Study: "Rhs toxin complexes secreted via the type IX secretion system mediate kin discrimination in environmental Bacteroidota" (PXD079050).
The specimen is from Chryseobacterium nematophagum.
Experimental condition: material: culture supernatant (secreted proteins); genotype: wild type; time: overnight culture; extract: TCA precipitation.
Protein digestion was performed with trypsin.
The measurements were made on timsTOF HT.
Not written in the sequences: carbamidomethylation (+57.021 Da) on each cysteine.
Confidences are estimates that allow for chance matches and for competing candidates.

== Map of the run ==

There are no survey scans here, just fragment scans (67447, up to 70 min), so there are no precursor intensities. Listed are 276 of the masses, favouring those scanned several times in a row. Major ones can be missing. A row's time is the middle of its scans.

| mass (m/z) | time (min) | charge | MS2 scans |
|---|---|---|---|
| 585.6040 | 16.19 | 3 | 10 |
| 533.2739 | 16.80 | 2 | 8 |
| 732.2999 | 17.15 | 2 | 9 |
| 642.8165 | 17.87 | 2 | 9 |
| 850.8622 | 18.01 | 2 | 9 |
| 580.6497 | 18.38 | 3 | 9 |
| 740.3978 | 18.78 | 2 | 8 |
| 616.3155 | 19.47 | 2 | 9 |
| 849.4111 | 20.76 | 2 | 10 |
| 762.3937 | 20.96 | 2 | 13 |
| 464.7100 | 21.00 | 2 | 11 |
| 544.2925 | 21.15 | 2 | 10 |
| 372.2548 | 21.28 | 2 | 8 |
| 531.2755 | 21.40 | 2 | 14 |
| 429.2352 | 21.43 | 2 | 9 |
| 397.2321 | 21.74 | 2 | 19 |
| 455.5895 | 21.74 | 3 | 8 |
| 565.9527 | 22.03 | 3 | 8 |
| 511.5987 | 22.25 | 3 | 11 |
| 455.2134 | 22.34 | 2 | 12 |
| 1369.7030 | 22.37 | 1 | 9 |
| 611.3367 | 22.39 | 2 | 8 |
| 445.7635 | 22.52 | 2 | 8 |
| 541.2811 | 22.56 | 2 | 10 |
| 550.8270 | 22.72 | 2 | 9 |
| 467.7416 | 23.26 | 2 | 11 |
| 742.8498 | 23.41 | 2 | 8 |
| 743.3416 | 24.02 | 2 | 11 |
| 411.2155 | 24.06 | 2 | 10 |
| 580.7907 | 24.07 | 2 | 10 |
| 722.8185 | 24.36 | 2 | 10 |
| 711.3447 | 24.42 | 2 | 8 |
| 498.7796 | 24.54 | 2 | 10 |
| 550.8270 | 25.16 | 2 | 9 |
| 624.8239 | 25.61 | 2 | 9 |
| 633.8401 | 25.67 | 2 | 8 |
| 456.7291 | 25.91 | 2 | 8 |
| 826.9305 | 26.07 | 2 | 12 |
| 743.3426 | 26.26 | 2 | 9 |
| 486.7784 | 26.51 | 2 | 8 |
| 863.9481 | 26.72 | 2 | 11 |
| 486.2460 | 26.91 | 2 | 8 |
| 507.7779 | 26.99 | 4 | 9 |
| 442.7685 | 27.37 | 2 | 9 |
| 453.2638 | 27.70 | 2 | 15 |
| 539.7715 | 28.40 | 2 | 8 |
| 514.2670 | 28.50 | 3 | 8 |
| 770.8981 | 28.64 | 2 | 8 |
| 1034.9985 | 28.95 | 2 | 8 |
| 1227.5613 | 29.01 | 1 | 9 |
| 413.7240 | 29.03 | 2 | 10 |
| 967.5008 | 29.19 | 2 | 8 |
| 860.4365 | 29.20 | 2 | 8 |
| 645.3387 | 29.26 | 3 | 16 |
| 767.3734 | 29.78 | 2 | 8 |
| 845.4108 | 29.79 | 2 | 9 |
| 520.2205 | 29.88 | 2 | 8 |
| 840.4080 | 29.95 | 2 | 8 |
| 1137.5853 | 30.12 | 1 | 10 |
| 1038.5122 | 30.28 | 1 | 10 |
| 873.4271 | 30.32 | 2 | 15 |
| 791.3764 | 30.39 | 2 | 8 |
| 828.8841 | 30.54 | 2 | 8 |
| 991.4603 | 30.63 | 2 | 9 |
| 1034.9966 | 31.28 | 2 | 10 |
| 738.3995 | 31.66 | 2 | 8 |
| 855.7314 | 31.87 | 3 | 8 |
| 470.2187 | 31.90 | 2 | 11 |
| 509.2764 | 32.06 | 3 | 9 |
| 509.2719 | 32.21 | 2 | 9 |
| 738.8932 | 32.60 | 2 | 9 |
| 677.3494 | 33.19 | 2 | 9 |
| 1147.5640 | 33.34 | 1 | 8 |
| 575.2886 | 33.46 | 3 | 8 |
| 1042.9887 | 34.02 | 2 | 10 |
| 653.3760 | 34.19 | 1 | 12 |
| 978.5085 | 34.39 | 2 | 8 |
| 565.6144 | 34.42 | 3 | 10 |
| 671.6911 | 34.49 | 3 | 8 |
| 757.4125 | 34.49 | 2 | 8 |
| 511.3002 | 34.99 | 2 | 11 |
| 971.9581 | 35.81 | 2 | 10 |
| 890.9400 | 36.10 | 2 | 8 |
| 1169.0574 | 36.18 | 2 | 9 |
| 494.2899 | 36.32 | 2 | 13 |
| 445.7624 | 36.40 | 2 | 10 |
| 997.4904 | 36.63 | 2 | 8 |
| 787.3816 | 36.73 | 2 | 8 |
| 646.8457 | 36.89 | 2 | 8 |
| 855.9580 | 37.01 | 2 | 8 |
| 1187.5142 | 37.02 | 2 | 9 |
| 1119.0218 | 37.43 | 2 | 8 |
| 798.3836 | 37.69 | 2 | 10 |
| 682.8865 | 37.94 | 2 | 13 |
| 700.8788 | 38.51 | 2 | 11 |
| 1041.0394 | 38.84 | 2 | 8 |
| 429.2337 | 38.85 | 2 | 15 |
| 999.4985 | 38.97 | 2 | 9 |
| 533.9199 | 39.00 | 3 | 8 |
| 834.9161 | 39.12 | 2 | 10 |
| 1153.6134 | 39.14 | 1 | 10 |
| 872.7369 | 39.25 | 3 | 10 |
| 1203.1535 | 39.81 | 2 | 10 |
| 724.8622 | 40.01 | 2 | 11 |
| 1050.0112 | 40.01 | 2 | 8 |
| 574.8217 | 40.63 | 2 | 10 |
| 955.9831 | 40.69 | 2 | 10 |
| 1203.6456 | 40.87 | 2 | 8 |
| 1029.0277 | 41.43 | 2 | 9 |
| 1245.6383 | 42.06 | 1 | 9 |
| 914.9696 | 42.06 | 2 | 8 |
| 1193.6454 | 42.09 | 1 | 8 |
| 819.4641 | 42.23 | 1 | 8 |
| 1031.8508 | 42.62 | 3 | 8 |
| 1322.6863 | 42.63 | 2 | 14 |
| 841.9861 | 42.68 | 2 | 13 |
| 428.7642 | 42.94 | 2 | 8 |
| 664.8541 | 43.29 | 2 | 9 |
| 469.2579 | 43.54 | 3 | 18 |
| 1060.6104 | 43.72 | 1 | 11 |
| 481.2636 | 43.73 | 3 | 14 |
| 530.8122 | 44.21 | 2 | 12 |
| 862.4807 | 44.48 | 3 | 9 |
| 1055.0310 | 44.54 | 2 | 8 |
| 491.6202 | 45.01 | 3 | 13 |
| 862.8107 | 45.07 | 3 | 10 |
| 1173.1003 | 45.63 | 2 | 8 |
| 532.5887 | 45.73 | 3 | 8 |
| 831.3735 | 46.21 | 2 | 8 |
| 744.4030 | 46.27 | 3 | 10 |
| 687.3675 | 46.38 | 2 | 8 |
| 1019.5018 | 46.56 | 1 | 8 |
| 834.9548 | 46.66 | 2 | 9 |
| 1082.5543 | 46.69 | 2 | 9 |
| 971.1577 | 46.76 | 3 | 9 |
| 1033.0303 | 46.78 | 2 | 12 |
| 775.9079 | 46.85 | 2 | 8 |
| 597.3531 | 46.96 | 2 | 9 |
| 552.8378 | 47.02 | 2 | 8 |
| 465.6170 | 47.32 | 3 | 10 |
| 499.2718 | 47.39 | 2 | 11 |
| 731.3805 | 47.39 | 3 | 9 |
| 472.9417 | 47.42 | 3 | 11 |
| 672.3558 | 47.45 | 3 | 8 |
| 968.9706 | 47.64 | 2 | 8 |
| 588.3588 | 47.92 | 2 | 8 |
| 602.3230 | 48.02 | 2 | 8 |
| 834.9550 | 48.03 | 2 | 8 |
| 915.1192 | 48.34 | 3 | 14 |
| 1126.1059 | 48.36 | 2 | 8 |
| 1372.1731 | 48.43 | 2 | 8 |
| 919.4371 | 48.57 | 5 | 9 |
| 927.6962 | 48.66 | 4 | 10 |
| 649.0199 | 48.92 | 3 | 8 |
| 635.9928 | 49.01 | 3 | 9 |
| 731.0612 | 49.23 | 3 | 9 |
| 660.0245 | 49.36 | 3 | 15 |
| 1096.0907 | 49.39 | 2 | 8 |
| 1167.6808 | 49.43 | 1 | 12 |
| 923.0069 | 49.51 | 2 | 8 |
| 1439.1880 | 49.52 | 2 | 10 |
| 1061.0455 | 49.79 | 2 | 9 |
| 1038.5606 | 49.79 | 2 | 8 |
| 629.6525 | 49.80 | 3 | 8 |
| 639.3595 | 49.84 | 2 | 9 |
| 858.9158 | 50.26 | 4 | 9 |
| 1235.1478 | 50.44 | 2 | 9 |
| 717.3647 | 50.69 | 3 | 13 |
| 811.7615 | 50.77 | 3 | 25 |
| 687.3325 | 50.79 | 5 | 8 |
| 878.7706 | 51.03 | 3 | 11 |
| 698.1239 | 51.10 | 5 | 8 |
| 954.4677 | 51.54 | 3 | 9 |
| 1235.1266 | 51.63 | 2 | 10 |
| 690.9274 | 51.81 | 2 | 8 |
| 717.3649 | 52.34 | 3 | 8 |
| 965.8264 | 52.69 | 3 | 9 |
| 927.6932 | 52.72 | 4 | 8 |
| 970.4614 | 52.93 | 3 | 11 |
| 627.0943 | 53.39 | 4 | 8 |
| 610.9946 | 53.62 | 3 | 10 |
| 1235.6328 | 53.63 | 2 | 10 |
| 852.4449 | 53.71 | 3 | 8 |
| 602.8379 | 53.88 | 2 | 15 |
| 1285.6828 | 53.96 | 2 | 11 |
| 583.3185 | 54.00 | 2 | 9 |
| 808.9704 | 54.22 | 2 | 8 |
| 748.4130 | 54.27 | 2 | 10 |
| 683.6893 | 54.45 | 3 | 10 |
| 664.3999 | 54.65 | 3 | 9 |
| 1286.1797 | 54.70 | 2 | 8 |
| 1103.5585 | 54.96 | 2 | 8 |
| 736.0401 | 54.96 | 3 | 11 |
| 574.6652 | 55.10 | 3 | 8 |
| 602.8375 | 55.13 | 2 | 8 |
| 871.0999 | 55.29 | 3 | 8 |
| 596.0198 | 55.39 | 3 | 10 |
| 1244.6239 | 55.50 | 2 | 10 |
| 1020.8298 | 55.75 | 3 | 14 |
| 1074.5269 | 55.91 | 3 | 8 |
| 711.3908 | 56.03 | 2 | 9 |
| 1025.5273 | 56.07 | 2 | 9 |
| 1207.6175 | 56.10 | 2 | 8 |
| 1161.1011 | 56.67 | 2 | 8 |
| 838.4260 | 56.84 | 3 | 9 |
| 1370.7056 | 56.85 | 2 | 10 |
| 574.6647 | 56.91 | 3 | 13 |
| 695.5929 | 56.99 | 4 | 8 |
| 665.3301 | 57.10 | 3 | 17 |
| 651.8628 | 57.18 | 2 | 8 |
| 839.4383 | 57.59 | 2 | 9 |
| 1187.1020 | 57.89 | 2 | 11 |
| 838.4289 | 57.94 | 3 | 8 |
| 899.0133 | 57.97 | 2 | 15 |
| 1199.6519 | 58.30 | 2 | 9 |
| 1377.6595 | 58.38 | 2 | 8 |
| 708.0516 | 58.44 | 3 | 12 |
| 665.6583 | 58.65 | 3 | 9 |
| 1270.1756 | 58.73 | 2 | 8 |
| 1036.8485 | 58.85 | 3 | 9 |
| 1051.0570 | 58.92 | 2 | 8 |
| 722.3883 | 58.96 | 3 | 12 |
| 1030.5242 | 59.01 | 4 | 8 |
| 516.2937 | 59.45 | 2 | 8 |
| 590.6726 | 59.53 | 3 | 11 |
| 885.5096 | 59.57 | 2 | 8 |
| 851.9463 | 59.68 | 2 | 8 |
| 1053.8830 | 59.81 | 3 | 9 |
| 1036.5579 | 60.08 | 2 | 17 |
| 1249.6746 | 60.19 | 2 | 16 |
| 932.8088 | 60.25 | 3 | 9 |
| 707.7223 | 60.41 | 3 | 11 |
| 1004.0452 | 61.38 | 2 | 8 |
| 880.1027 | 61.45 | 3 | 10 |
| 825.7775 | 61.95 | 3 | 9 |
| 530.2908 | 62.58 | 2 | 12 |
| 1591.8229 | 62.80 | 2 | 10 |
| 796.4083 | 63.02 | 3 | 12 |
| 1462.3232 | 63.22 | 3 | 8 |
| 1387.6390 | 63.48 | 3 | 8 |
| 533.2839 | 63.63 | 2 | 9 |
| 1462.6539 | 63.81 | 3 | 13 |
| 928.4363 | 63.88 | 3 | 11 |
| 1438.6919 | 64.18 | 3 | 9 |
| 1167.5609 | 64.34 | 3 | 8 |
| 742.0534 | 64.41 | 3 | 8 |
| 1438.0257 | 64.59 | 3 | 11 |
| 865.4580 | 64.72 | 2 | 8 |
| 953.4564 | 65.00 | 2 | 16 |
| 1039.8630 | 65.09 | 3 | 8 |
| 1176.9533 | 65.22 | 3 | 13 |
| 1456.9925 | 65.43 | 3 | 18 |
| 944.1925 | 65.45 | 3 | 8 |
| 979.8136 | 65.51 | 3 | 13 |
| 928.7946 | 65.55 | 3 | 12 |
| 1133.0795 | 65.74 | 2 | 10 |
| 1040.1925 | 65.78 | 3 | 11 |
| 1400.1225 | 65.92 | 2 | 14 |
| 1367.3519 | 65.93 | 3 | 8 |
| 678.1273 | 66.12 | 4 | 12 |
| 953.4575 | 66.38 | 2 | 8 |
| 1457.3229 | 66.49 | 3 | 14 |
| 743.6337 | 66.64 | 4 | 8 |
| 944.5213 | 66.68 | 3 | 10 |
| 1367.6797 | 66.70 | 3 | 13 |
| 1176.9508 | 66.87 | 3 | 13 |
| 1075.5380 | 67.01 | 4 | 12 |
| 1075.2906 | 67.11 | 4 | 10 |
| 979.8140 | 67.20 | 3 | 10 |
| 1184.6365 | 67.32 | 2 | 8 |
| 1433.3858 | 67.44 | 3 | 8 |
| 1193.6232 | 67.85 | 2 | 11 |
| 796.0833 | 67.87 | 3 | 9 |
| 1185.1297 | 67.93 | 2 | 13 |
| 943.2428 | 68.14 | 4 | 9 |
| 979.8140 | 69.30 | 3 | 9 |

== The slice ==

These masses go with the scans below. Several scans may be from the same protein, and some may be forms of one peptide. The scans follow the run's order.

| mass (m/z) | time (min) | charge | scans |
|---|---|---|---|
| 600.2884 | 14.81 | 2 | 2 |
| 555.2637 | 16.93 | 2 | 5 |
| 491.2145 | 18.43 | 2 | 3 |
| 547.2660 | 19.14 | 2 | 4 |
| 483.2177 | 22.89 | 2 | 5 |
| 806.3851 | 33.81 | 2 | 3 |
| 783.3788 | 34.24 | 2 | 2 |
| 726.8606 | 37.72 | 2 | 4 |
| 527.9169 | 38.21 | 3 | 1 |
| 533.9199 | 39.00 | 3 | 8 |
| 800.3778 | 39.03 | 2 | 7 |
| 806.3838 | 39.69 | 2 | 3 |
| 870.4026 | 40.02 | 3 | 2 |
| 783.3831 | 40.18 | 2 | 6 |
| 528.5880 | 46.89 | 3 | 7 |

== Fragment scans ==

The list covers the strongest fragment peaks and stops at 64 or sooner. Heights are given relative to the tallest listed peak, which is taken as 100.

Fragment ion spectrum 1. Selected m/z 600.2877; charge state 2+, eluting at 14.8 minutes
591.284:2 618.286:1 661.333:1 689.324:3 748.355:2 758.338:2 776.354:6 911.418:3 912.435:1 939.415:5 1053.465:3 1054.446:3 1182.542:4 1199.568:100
Best candidate: RESSTGASYNK 99%
From: T9SS C-terminal target domain-containing protein (D1632_04965, A0A3M7LFJ5)
Annotation: 1199.568: parent, 776.354: b_8, 939.415: b_9, 689.324: b_7, 1053.465: b_10, 591.284: parent-H2O²⁺, 758.338: b_8-H2O, 618.286: b_6, 661.333: a_7

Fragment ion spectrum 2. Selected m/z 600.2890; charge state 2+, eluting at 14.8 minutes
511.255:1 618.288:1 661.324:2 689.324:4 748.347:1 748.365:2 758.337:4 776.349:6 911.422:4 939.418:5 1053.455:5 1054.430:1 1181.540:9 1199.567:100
Same precursor as scan 1 and at about the same time. Shared peaks include that scan's b_6, b_7, b_8, b_9 and b_10.
Best candidate: RESSTGASYNK 99%
From: T9SS C-terminal target domain-containing protein (D1632_04965, A0A3M7LFJ5)
Annotation: 1199.567: parent, 776.349: b_8, 939.418: b_9, 1053.455: b_10, 689.324: b_7, 911.422: a_9, 758.337: b_8-H2O, 661.324: a_7, 748.365: a_8, 618.288: b_6, 511.255: y_4

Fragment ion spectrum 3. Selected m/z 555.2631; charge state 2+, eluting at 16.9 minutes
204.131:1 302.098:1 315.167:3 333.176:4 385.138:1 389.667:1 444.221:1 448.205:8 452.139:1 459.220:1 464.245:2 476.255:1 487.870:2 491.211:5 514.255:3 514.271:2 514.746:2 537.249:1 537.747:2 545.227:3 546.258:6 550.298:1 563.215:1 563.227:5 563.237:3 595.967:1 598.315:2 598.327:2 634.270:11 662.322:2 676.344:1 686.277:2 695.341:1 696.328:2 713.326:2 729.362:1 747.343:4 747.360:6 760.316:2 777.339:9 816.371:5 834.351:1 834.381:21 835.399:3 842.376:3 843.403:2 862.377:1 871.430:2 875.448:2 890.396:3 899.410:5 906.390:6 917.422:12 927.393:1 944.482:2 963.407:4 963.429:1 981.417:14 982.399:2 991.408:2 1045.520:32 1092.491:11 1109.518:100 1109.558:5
Best candidate: KM[Oxidation]SLADDEGK 99%
From: T9SS C-terminal target domain-containing protein (D1632_04965, A0A3M7LFJ5)
Annotation: 1109.518: parent, 834.381: y_8, 981.417: y_9, 917.422: y_9-CH4SO, 634.270: y_6, 777.339: b_7, 448.205: y_4, 546.258: parent-H2O²⁺, 747.360: y_7, 906.390: b_8, 491.211: y_9²⁺, 816.371: y_8-H2O, 899.410: b_9-CH4SO, 563.227: y_5, 333.176: y_3, 963.407: b_9, 545.227: y_5-H2O, 315.167: y_3-H2O, 598.315: b_6-CH4SO, 760.316: b_7-NH3, 662.322: b_6, 459.220: b_4-NH3, 302.098: internal ADD, 204.131: y_2, 476.255: b_4

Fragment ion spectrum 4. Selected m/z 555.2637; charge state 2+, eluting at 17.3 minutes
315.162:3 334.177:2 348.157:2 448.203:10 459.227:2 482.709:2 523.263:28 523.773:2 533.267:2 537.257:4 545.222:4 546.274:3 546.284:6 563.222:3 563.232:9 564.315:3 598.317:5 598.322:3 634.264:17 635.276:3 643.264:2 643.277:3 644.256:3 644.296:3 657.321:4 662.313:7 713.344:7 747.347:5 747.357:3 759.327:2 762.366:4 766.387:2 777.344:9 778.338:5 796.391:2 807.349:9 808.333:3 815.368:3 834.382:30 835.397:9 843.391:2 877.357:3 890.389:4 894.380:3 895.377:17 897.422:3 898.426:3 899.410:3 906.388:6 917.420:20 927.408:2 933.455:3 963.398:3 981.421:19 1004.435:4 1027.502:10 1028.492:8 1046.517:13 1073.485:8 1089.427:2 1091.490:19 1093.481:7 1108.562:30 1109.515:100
The same precursor as scan 3 and at about the same time. Recurring here: that scan's b_8, b_9, y_4, y_5, y_6, y_7, y_8 and y_9.
Best candidate: KM[Oxidation]SLADDEGK 99%
From: T9SS C-terminal target domain-containing protein (D1632_04965, A0A3M7LFJ5)
Annotation: 1109.515: parent, 834.382: y_8, 523.263: parent-CH4SO²⁺, 917.420: y_9-CH4SO, 981.421: y_9, 634.264: y_6, 448.203: y_4, 777.344: b_7, 563.232: y_5, 713.344: b_7-CH4SO, 662.313: b_6, 906.388: b_8, 598.317: b_6-CH4SO, 545.222: y_5-H2O, 315.162: y_3-H2O, 963.398: b_9, 644.296: b_6-H2O, 747.357: y_7, 899.410: b_9-CH4SO, 482.709: y_9-NH3²⁺, 348.157: internal M[Oxidation]SL, 459.227: b_4-NH3, 759.327: b_7-H2O

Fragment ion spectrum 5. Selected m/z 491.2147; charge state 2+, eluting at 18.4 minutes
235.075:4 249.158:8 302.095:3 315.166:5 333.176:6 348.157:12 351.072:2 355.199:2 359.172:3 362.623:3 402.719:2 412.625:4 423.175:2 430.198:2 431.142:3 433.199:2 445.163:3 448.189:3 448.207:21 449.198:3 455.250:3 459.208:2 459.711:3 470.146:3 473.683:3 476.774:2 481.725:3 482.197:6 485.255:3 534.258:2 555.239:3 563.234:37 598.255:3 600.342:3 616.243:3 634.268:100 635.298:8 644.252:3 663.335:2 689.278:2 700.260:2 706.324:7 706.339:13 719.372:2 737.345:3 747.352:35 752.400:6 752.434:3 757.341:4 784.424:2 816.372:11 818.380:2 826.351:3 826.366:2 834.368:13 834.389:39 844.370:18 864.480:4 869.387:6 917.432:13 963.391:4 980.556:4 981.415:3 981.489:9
Relative to scan 3, this peptide measures about 128.10 Da lighter. The peaks in common include scan 3's y_3, y_4, y_5, y_6, y_7 and y_8. Moved by the same mass: that scan's b_4 to 348.157 (b_3 here).
Best candidate: M[Oxidation]SLADDEGK 99%
From: T9SS C-terminal target domain-containing protein (D1632_04965, A0A3M7LFJ5)
Annotation: 634.268: y_6, 834.389: y_8, 563.234: y_5, 747.352: y_7, 448.207: y_4, 348.157: b_3, 816.372: y_8-H2O, 333.176: y_3, 315.166: y_3-H2O, 235.075: b_2, 431.142: internal ADDE, 981.415: parent, 355.199: b_4-CH4SO, 430.198: y_4-H2O

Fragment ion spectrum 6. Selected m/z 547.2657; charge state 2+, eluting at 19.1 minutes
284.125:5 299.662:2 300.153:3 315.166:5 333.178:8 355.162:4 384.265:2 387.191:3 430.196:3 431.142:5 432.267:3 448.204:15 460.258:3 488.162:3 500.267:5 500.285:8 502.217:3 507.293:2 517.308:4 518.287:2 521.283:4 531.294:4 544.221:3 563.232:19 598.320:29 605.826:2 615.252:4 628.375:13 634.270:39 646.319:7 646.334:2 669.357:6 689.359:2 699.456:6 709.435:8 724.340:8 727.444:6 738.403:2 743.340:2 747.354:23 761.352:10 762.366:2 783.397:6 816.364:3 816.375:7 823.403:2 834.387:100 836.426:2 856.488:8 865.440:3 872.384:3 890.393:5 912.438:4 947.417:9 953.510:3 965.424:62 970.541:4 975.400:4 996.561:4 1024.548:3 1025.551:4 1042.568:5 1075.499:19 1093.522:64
Relative to scan 3, this peptide measures about 15.99 Da lighter. Shared peaks include scan 3's y_3, y_4, y_5, y_6, y_7 and y_8. Moved by the same mass: scan 3's b_4 to 460.258, b_6 to 646.319, b_7 to 761.352, b_8 to 890.393, b_9 to 947.417.
Best candidate: KMSLADDEGK 99%
From: T9SS C-terminal target domain-containing protein (D1632_04965, A0A3M7LFJ5)
Annotation: 834.387: y_8, 1093.522: parent, 965.424: y_9, 634.270: y_6, 747.354: y_7, 563.232: y_5, 448.204: y_4, 761.352: b_7, 947.417: b_9, 333.178: y_3, 646.319: b_6, 816.375: y_8-H2O, 431.142: internal ADDE, 315.166: y_3-H2O, 890.393: b_8, 531.294: b_5, 432.267: a_4, 460.258: b_4, 387.191: internal SLAD, 430.196: y_4-H2O, 872.384: b_8-H2O, 743.340: b_7-H2O

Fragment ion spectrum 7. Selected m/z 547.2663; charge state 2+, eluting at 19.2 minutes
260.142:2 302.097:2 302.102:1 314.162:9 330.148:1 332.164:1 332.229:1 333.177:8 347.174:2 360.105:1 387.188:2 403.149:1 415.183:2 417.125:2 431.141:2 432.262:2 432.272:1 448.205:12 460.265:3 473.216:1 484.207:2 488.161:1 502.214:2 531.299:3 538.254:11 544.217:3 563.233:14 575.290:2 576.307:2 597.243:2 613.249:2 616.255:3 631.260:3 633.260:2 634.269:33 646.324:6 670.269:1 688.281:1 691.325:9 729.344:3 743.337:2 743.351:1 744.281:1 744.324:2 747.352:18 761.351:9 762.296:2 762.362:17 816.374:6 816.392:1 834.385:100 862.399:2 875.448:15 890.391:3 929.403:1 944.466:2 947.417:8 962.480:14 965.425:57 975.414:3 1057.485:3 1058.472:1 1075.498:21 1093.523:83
Same precursor as scan 6 and at about the same time. Recurring here: that scan's b_9, y_3, y_4, y_5, y_6, y_7, y_8 and y_9.
Best candidate: KMSLADDEGK 99%
From: T9SS C-terminal target domain-containing protein (D1632_04965, A0A3M7LFJ5)
Annotation: 834.385: y_8, 1093.523: parent, 965.425: y_9, 634.269: y_6, 747.352: y_7, 563.233: y_5, 448.205: y_4, 538.254: parent-H2O²⁺, 761.351: b_7, 333.177: y_3, 947.417: b_9, 816.374: y_8-H2O, 646.324: b_6, 890.391: b_8, 616.255: y_6-H2O, 531.299: b_5, 460.265: b_4, 729.344: y_7-H2O, 431.141: internal ADDE, 744.324: b_7-NH3, 387.188: internal SLAD, 347.174: b_3, 432.262: a_4, 862.399: a_8, 260.142: b_2, 415.183: internal LADD, 302.097: internal ADD, 417.125: internal DDEG, 743.337: b_7-H2O, 360.105: internal DDE, 330.148: b_3-NH3, 929.403: b_9-H2O, 332.164: internal MSL

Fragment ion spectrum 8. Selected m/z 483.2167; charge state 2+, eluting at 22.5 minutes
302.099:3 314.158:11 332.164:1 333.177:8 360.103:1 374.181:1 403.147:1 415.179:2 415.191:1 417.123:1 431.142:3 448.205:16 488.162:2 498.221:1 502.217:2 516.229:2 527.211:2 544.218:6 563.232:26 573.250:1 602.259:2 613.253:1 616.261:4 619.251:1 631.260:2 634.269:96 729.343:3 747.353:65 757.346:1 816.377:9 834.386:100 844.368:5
Against scan 5, this peptide measures about 16.00 Da lighter. Shared peaks include scan 5's y_3, y_4, y_5, y_6, y_7 and y_8. Shifted by that mass: scan 5's b_3 to 332.164.
Best candidate: MSLADDEGK 99%
From: T9SS C-terminal target domain-containing protein (D1632_04965, A0A3M7LFJ5)
Annotation: 834.386: y_8, 634.269: y_6, 747.353: y_7, 563.232: y_5, 448.205: y_4, 314.158: b_3-H2O, 816.377: y_8-H2O, 333.177: y_3, 616.261: y_6-H2O, 431.142: internal ADDE, 302.099: internal ADD, 729.343: y_7-H2O, 360.103: internal DDE, 374.181: y_7²⁺, 417.123: internal DDEG, 332.164: b_3

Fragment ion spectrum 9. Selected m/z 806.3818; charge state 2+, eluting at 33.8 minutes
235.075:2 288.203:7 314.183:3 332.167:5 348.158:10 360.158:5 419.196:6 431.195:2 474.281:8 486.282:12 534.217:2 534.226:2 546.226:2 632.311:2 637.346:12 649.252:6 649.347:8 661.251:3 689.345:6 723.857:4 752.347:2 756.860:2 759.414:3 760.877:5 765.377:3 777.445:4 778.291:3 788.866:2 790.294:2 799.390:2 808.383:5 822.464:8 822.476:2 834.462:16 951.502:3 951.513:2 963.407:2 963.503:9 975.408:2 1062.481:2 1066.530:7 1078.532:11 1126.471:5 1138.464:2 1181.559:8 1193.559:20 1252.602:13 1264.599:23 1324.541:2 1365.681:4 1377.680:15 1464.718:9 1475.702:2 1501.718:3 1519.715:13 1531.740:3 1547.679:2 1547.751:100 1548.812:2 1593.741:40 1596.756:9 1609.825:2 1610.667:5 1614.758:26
Best candidate: [Formyl]-MSLADDEGKYWLR 45% or MS[Formyl]LADDEGKYWLR 40%
The site of the modification is ambiguous.
From: T9SS C-terminal target domain-containing protein (D1632_04965, A0A3M7LFJ5)
Annotation, assuming the first: 1252.602: y_10, 637.346: y_4, 1181.559: y_9, 474.281: y_3, 822.464: y_6, 288.203: y_2, 1066.530: y_8, 332.167: a_3, 360.158: b_3, 1365.681: y_11, 951.502: y_7, 661.251: b_6, 546.226: b_5, 1324.541: b_11, 431.195: b_4, 790.294: b_7, 1138.464: b_10, 975.408: b_9

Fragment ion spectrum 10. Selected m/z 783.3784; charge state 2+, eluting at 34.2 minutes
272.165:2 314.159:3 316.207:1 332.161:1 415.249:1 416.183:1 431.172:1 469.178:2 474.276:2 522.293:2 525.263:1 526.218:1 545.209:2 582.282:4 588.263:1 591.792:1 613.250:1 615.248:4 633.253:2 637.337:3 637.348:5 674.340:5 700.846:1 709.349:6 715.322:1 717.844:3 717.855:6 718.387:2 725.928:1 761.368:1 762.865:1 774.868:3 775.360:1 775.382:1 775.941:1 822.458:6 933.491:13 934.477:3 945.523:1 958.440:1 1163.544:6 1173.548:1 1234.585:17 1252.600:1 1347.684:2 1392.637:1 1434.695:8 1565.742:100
Against scan 8, the neutral mass is about 600.32 Da heavier. Recurring here: scan 8's b_3. Moved by the same mass, divided by the ion's charge: scan 8's y_3 to 933.491 (y_7 here), y_5 to 1163.544 (y_9 here), y_6 to 1234.585 (y_10 here), y_7 to 1347.684 (y_11 here), y_7²⁺ to 674.340 (y_11²⁺ here).
Best candidate: MSLADDE[Dehydrated]GKYWLR 85%
From: T9SS C-terminal target domain-containing protein (D1632_04965, A0A3M7LFJ5)
Annotation: 1565.742: parent, 1234.585: y_10, 933.491: y_7, 1434.695: y_12, 709.349: y_12-NH3²⁺, 1163.544: y_9, 717.855: y_12²⁺, 822.458: y_6, 674.340: y_11²⁺, 637.348: y_4, 582.282: y_9²⁺, 615.248: b_6-H2O, 774.868: parent-NH3²⁺, 314.159: b_3-H2O, 633.253: b_6, 1347.684: y_11, 474.276: y_3, 332.161: b_3

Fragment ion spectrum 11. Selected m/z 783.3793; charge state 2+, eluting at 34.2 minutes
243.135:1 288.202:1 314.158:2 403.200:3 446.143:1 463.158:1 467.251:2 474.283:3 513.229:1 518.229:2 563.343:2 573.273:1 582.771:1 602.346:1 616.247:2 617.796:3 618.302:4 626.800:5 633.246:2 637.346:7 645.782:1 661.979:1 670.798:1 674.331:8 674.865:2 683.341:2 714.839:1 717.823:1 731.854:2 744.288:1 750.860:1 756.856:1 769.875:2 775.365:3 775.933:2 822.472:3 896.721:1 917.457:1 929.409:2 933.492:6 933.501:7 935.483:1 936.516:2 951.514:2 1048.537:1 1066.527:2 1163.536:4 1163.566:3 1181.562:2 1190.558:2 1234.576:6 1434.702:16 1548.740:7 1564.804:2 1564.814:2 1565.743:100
The same neutral mass and time as scan 10, whose y_3, y_4, y_6, y_7, y_9, y_10, y_11²⁺ and y_12 are here too. So it is probably the same peptide, though this scan can't settle it alone.
Best candidate: no peptide assigned

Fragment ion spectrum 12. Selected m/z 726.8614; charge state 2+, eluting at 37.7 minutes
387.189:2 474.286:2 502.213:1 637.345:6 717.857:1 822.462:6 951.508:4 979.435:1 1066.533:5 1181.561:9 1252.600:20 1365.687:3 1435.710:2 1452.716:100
Compared with scan 10, the neutral mass is about 113.03 Da lighter. Recurring here: scan 10's y_3, y_4 and y_6.
Best candidate: SLADDEGKYWLR 99%
From: T9SS C-terminal target domain-containing protein (D1632_04965, A0A3M7LFJ5)
Annotation: 1452.716: parent, 1252.600: y_10, 1181.561: y_9, 637.345: y_4, 822.462: y_6, 1066.533: y_8, 951.508: y_7, 1365.687: y_11, 474.286: y_3, 387.189: b_4, 502.213: b_5, 979.435: b_9, 717.857: parent-H2O²⁺

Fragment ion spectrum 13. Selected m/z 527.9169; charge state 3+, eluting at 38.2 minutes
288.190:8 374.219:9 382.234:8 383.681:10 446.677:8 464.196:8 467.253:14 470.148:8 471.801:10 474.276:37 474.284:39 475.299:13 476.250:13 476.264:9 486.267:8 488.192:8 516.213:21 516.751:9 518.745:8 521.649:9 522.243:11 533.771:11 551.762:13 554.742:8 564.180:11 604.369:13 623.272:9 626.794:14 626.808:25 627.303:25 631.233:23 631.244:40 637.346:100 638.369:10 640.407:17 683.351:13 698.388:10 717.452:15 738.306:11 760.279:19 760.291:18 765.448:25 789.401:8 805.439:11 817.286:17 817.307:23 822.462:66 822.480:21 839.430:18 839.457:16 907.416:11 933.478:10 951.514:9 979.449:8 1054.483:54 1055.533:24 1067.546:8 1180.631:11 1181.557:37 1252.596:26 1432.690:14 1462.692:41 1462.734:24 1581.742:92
Relative to scan 10, the neutral mass is about 15.99 Da heavier. Shared peaks include that scan's y_3, y_4 and y_6.
Best candidate: M[Oxidation]S[Dehydrated]LADDEGKYWLR 90%
From: T9SS C-terminal target domain-containing protein (D1632_04965, A0A3M7LFJ5)
Annotation: 637.346: y_4, 1581.742: parent, 822.462: y_6, 631.244: b_6, 474.284: y_3, 1181.557: y_9, 1252.596: y_10, 765.448: y_5, 626.808: y_10²⁺, 817.307: b_8, 516.213: b_5, 760.279: b_7, 467.253: y_7-H2O²⁺, 476.250: y_7²⁺, 683.351: y_11²⁺, 533.771: y_8²⁺, 522.243: parent-NH3³⁺, 805.439: y_6-NH3, 933.478: y_7-H2O, 951.514: y_7, 464.196: b_9-H2O²⁺, 554.742: b_10²⁺

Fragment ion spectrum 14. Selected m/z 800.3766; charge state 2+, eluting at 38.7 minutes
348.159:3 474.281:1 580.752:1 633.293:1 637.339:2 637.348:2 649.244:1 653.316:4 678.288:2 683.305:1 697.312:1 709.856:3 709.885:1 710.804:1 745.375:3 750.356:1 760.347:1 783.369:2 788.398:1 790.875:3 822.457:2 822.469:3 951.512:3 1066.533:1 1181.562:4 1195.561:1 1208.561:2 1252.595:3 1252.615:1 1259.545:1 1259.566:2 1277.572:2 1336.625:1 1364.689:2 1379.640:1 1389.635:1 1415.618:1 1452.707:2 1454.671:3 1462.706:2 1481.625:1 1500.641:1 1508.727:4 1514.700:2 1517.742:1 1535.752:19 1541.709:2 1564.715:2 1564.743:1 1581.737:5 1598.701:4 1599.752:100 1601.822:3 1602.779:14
Relative to scan 13, this peptide measures about 18.01 Da heavier. The peaks in common include scan 13's y_3, y_4, y_6, y_7, y_9 and y_10. Moved by the same mass: scan 13's b_6 to 649.244.
Best candidate: M[Oxidation]SLADDEGKYWLR 90%
From: T9SS C-terminal target domain-containing protein (D1632_04965, A0A3M7LFJ5)
Annotation: 1599.752: parent, 1181.562: y_9, 1252.595: y_10, 348.159: b_3, 951.512: y_7, 1452.707: y_12, 822.457: y_6, 637.348: y_4, 1066.533: y_8, 649.244: b_6, 474.281: y_3

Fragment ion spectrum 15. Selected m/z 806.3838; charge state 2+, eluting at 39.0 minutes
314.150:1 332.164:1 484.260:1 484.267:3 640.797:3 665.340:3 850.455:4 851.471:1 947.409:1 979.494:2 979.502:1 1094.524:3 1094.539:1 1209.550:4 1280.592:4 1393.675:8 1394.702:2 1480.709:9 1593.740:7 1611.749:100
Best candidate: unidentified

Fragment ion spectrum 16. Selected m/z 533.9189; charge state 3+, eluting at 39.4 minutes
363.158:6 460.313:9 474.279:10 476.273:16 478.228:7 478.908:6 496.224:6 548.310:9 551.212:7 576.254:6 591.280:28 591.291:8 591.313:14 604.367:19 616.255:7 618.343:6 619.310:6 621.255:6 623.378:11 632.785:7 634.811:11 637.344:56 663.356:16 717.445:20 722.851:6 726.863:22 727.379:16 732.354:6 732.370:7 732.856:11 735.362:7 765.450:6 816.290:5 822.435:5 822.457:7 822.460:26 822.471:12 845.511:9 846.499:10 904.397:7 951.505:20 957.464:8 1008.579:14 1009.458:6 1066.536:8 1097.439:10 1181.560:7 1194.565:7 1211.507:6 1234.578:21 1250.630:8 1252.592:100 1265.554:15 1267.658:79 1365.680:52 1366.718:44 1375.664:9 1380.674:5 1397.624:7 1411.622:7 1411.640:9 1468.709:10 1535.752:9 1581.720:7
Same neutral mass as scan 14, in a different charge state. Shared peaks include scan 14's y_3, y_4, y_6, y_7, y_8, y_9 and y_10.
Best candidate: M[Oxidation]SLADDEGKYWLR 99%
From: T9SS C-terminal target domain-containing protein (D1632_04965, A0A3M7LFJ5)
Annotation: 1252.592: y_10, 637.344: y_4, 1365.680: y_11, 591.280: y_9²⁺, 822.460: y_6, 726.863: y_12²⁺, 1234.578: y_10-H2O, 951.505: y_7, 474.279: y_3, 1066.536: y_8, 1181.560: y_9, 478.228: internal EGKY, 765.450: y_5

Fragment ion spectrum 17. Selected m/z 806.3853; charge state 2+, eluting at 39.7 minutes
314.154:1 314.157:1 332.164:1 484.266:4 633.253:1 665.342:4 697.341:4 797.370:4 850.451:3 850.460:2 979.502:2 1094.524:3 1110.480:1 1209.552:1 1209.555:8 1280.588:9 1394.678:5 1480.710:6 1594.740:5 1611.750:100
Best candidate: unassigned

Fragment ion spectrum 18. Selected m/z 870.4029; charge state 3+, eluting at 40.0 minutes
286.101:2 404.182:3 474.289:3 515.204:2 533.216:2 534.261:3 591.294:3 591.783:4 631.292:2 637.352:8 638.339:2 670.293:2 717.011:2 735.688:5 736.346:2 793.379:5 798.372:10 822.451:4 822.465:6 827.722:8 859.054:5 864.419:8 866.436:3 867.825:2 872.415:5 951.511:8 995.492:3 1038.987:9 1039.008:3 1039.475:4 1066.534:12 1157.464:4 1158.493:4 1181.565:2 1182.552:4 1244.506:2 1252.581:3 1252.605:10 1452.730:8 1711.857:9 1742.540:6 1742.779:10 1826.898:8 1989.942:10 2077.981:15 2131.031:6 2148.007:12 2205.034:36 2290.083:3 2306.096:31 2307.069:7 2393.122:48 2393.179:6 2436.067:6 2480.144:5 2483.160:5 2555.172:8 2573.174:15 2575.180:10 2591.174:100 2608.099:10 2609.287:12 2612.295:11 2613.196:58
Compared with scan 12, this peptide measures about 1156.48 Da heavier. Shared peaks include that scan's y_3, y_4, y_6, y_7, y_8, y_9 and y_10.
Best candidate: ESSTGASYN[Deamidated]KMSLADDEGKYWLR 98%
From: T9SS C-terminal target domain-containing protein (D1632_04965, A0A3M7LFJ5)
Annotation: 2393.122: y_21, 2205.034: y_19, 2306.096: y_20, 1066.534: y_8, 2148.007: y_18, 1252.605: y_10, 1989.942: y_16, 1038.987: y_17²⁺, 1711.857: y_14, 1826.898: y_15, 1452.730: y_12, 637.352: y_4, 951.511: y_7, 2131.031: y_18-NH3, 822.465: y_6, 2480.144: y_22, 1157.464: b_11, 591.294: y_9²⁺, 474.289: y_3, 995.492: y_16²⁺, 286.101: b_3-H2O, 1244.506: b_12, 1181.565: y_9, 533.216: b_6, 670.293: b_13-H2O²⁺, 515.204: b_6-H2O

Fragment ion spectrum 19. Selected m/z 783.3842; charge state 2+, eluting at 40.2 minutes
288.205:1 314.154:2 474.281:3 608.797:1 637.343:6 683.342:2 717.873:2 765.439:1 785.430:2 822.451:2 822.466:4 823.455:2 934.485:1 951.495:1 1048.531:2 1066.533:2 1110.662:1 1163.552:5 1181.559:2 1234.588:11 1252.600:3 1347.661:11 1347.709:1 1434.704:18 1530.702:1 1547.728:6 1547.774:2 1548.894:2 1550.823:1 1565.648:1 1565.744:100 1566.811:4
Best candidate: unassigned

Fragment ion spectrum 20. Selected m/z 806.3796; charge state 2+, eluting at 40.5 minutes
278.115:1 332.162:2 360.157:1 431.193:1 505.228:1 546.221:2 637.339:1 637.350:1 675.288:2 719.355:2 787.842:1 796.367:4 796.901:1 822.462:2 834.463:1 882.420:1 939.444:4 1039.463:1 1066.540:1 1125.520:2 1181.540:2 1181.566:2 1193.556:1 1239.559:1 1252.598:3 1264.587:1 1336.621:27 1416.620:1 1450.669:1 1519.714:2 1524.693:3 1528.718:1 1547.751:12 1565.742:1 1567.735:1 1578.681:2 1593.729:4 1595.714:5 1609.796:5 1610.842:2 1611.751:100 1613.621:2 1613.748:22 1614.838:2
Best candidate: [Formyl]-MSLADDEGKYWLR 20% or MS[Formyl]LADDEGKYWLR 15%
The site of the modification is ambiguous.
From: T9SS C-terminal target domain-containing protein (D1632_04965, A0A3M7LFJ5), if the peptide is right
Annotation, assuming the first: 1611.751: parent, 1252.598: y_10, 1181.566: y_9, 332.162: a_3, 822.462: y_6, 546.221: b_5, 431.193: b_4, 1066.540: y_8, 637.350: y_4, 360.157: b_3

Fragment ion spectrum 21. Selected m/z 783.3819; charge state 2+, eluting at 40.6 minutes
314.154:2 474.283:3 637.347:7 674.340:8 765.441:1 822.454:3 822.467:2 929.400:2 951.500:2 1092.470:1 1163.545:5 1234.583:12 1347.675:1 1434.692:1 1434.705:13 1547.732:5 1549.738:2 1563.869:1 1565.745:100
Best candidate: MSLAD[Dehydrated]DEGKYWLR 45% or MSLADD[Dehydrated]EGKYWLR 45%
The site of the modification is ambiguous.
From: T9SS C-terminal target domain-containing protein (D1632_04965, A0A3M7LFJ5)
Annotation, assuming the first: 1565.745: parent, 1434.705: y_12, 1234.583: y_10, 674.340: y_11²⁺, 637.347: y_4, 1163.545: y_9, 474.283: y_3, 822.467: y_6, 314.154: b_3-H2O, 929.400: b_9, 951.500: y_7, 1347.675: y_11, 765.441: y_5, 1092.470: b_10

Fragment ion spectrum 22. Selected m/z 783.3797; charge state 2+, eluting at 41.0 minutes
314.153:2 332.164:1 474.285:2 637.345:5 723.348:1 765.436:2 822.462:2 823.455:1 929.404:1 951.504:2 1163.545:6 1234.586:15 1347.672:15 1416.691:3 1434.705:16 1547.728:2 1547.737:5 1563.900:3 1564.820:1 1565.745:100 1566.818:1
Best candidate: MSLAD[Dehydrated]DEGKYWLR 45% or MSLADD[Dehydrated]EGKYWLR 45%
The site of the modification is ambiguous.
From: T9SS C-terminal target domain-containing protein (D1632_04965, A0A3M7LFJ5)
Annotation, assuming the first: 1565.745: parent, 1434.705: y_12, 1234.586: y_10, 1347.672: y_11, 1163.545: y_9, 637.345: y_4, 1416.691: y_12-H2O, 822.462: y_6, 314.153: b_3-H2O, 951.504: y_7, 765.436: y_5, 474.285: y_3, 332.164: b_3, 929.404: b_9

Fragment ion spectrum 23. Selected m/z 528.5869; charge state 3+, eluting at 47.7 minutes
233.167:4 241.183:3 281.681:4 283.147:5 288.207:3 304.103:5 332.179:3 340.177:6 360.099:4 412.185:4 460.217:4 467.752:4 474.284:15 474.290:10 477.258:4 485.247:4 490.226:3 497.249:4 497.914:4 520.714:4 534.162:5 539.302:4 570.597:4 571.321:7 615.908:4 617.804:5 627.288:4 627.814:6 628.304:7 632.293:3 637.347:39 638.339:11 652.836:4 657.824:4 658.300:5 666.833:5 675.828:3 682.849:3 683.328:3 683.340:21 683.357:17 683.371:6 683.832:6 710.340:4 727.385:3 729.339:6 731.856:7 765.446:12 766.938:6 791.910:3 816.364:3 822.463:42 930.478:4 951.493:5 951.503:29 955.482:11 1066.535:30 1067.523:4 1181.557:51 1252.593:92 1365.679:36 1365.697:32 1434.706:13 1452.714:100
Compared with scan 16, the neutral mass is about 16.00 Da lighter. Recurring here: that scan's y_4, y_5, y_6, y_7, y_8, y_9, y_10 and y_11.
Best candidate: MSLADDEGKYWLR 99%
From: T9SS C-terminal target domain-containing protein (D1632_04965, A0A3M7LFJ5)
Annotation: 1452.714: y_12, 1252.593: y_10, 1181.557: y_9, 822.463: y_6, 637.347: y_4, 1365.679: y_11, 1066.535: y_8, 951.503: y_7, 683.340: y_11²⁺, 474.284: y_3, 1434.706: y_12-H2O, 765.446: y_5, 617.804: y_10-H2O²⁺, 288.207: y_2

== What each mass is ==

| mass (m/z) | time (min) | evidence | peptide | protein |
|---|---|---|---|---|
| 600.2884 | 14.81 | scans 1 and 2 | RESSTGASYNK | T9SS C-terminal target domain-containing protein (A0A3M7LFJ5) |
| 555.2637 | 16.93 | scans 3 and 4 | KM[Oxidation]SLADDEGK | T9SS C-terminal target domain-containing protein (A0A3M7LFJ5) |
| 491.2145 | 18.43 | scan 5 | M[Oxidation]SLADDEGK | T9SS C-terminal target domain-containing protein (A0A3M7LFJ5) |
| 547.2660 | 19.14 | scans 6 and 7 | KMSLADDEGK | T9SS C-terminal target domain-containing protein (A0A3M7LFJ5) |
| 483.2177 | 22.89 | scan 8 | MSLADDEGK | T9SS C-terminal target domain-containing protein (A0A3M7LFJ5) |
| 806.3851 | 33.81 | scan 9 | [Formyl]-MSLADDEGKYWLR (site uncertain) | T9SS C-terminal target domain-containing protein (A0A3M7LFJ5) |
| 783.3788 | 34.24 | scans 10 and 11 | MSLADDE[Dehydrated]GKYWLR | T9SS C-terminal target domain-containing protein (A0A3M7LFJ5) |
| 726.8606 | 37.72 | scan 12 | SLADDEGKYWLR | T9SS C-terminal target domain-containing protein (A0A3M7LFJ5) |
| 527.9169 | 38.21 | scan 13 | M[Oxidation]S[Dehydrated]LADDEGKYWLR | T9SS C-terminal target domain-containing protein (A0A3M7LFJ5) |
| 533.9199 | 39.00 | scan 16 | M[Oxidation]SLADDEGKYWLR | T9SS C-terminal target domain-containing protein (A0A3M7LFJ5) |
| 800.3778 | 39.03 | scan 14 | M[Oxidation]SLADDEGKYWLR | T9SS C-terminal target domain-containing protein (A0A3M7LFJ5) |
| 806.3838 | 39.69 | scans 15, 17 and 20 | [Formyl]-MSLADDEGKYWLR (only a guess) | T9SS C-terminal target domain-containing protein (A0A3M7LFJ5), if the peptide is right |
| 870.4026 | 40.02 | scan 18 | ESSTGASYN[Deamidated]KMSLADDEGKYWLR | T9SS C-terminal target domain-containing protein (A0A3M7LFJ5) |
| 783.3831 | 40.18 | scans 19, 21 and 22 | MSLAD[Dehydrated]DEGKYWLR (site uncertain) | T9SS C-terminal target domain-containing protein (A0A3M7LFJ5) |
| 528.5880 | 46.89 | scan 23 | MSLADDEGKYWLR | T9SS C-terminal target domain-containing protein (A0A3M7LFJ5) |

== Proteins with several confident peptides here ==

- Scans 1, 2, 3, 4, 5, 6, 7, 8, 9, 10, 12, 13, 14, 16, 18, 21, 22 and 23: 6 peptides of T9SS C-terminal target domain-containing protein (D1632_04965, A0A3M7LFJ5). These scans cover residues 571-594 of its 806 residues. Scan 20 may belong here too.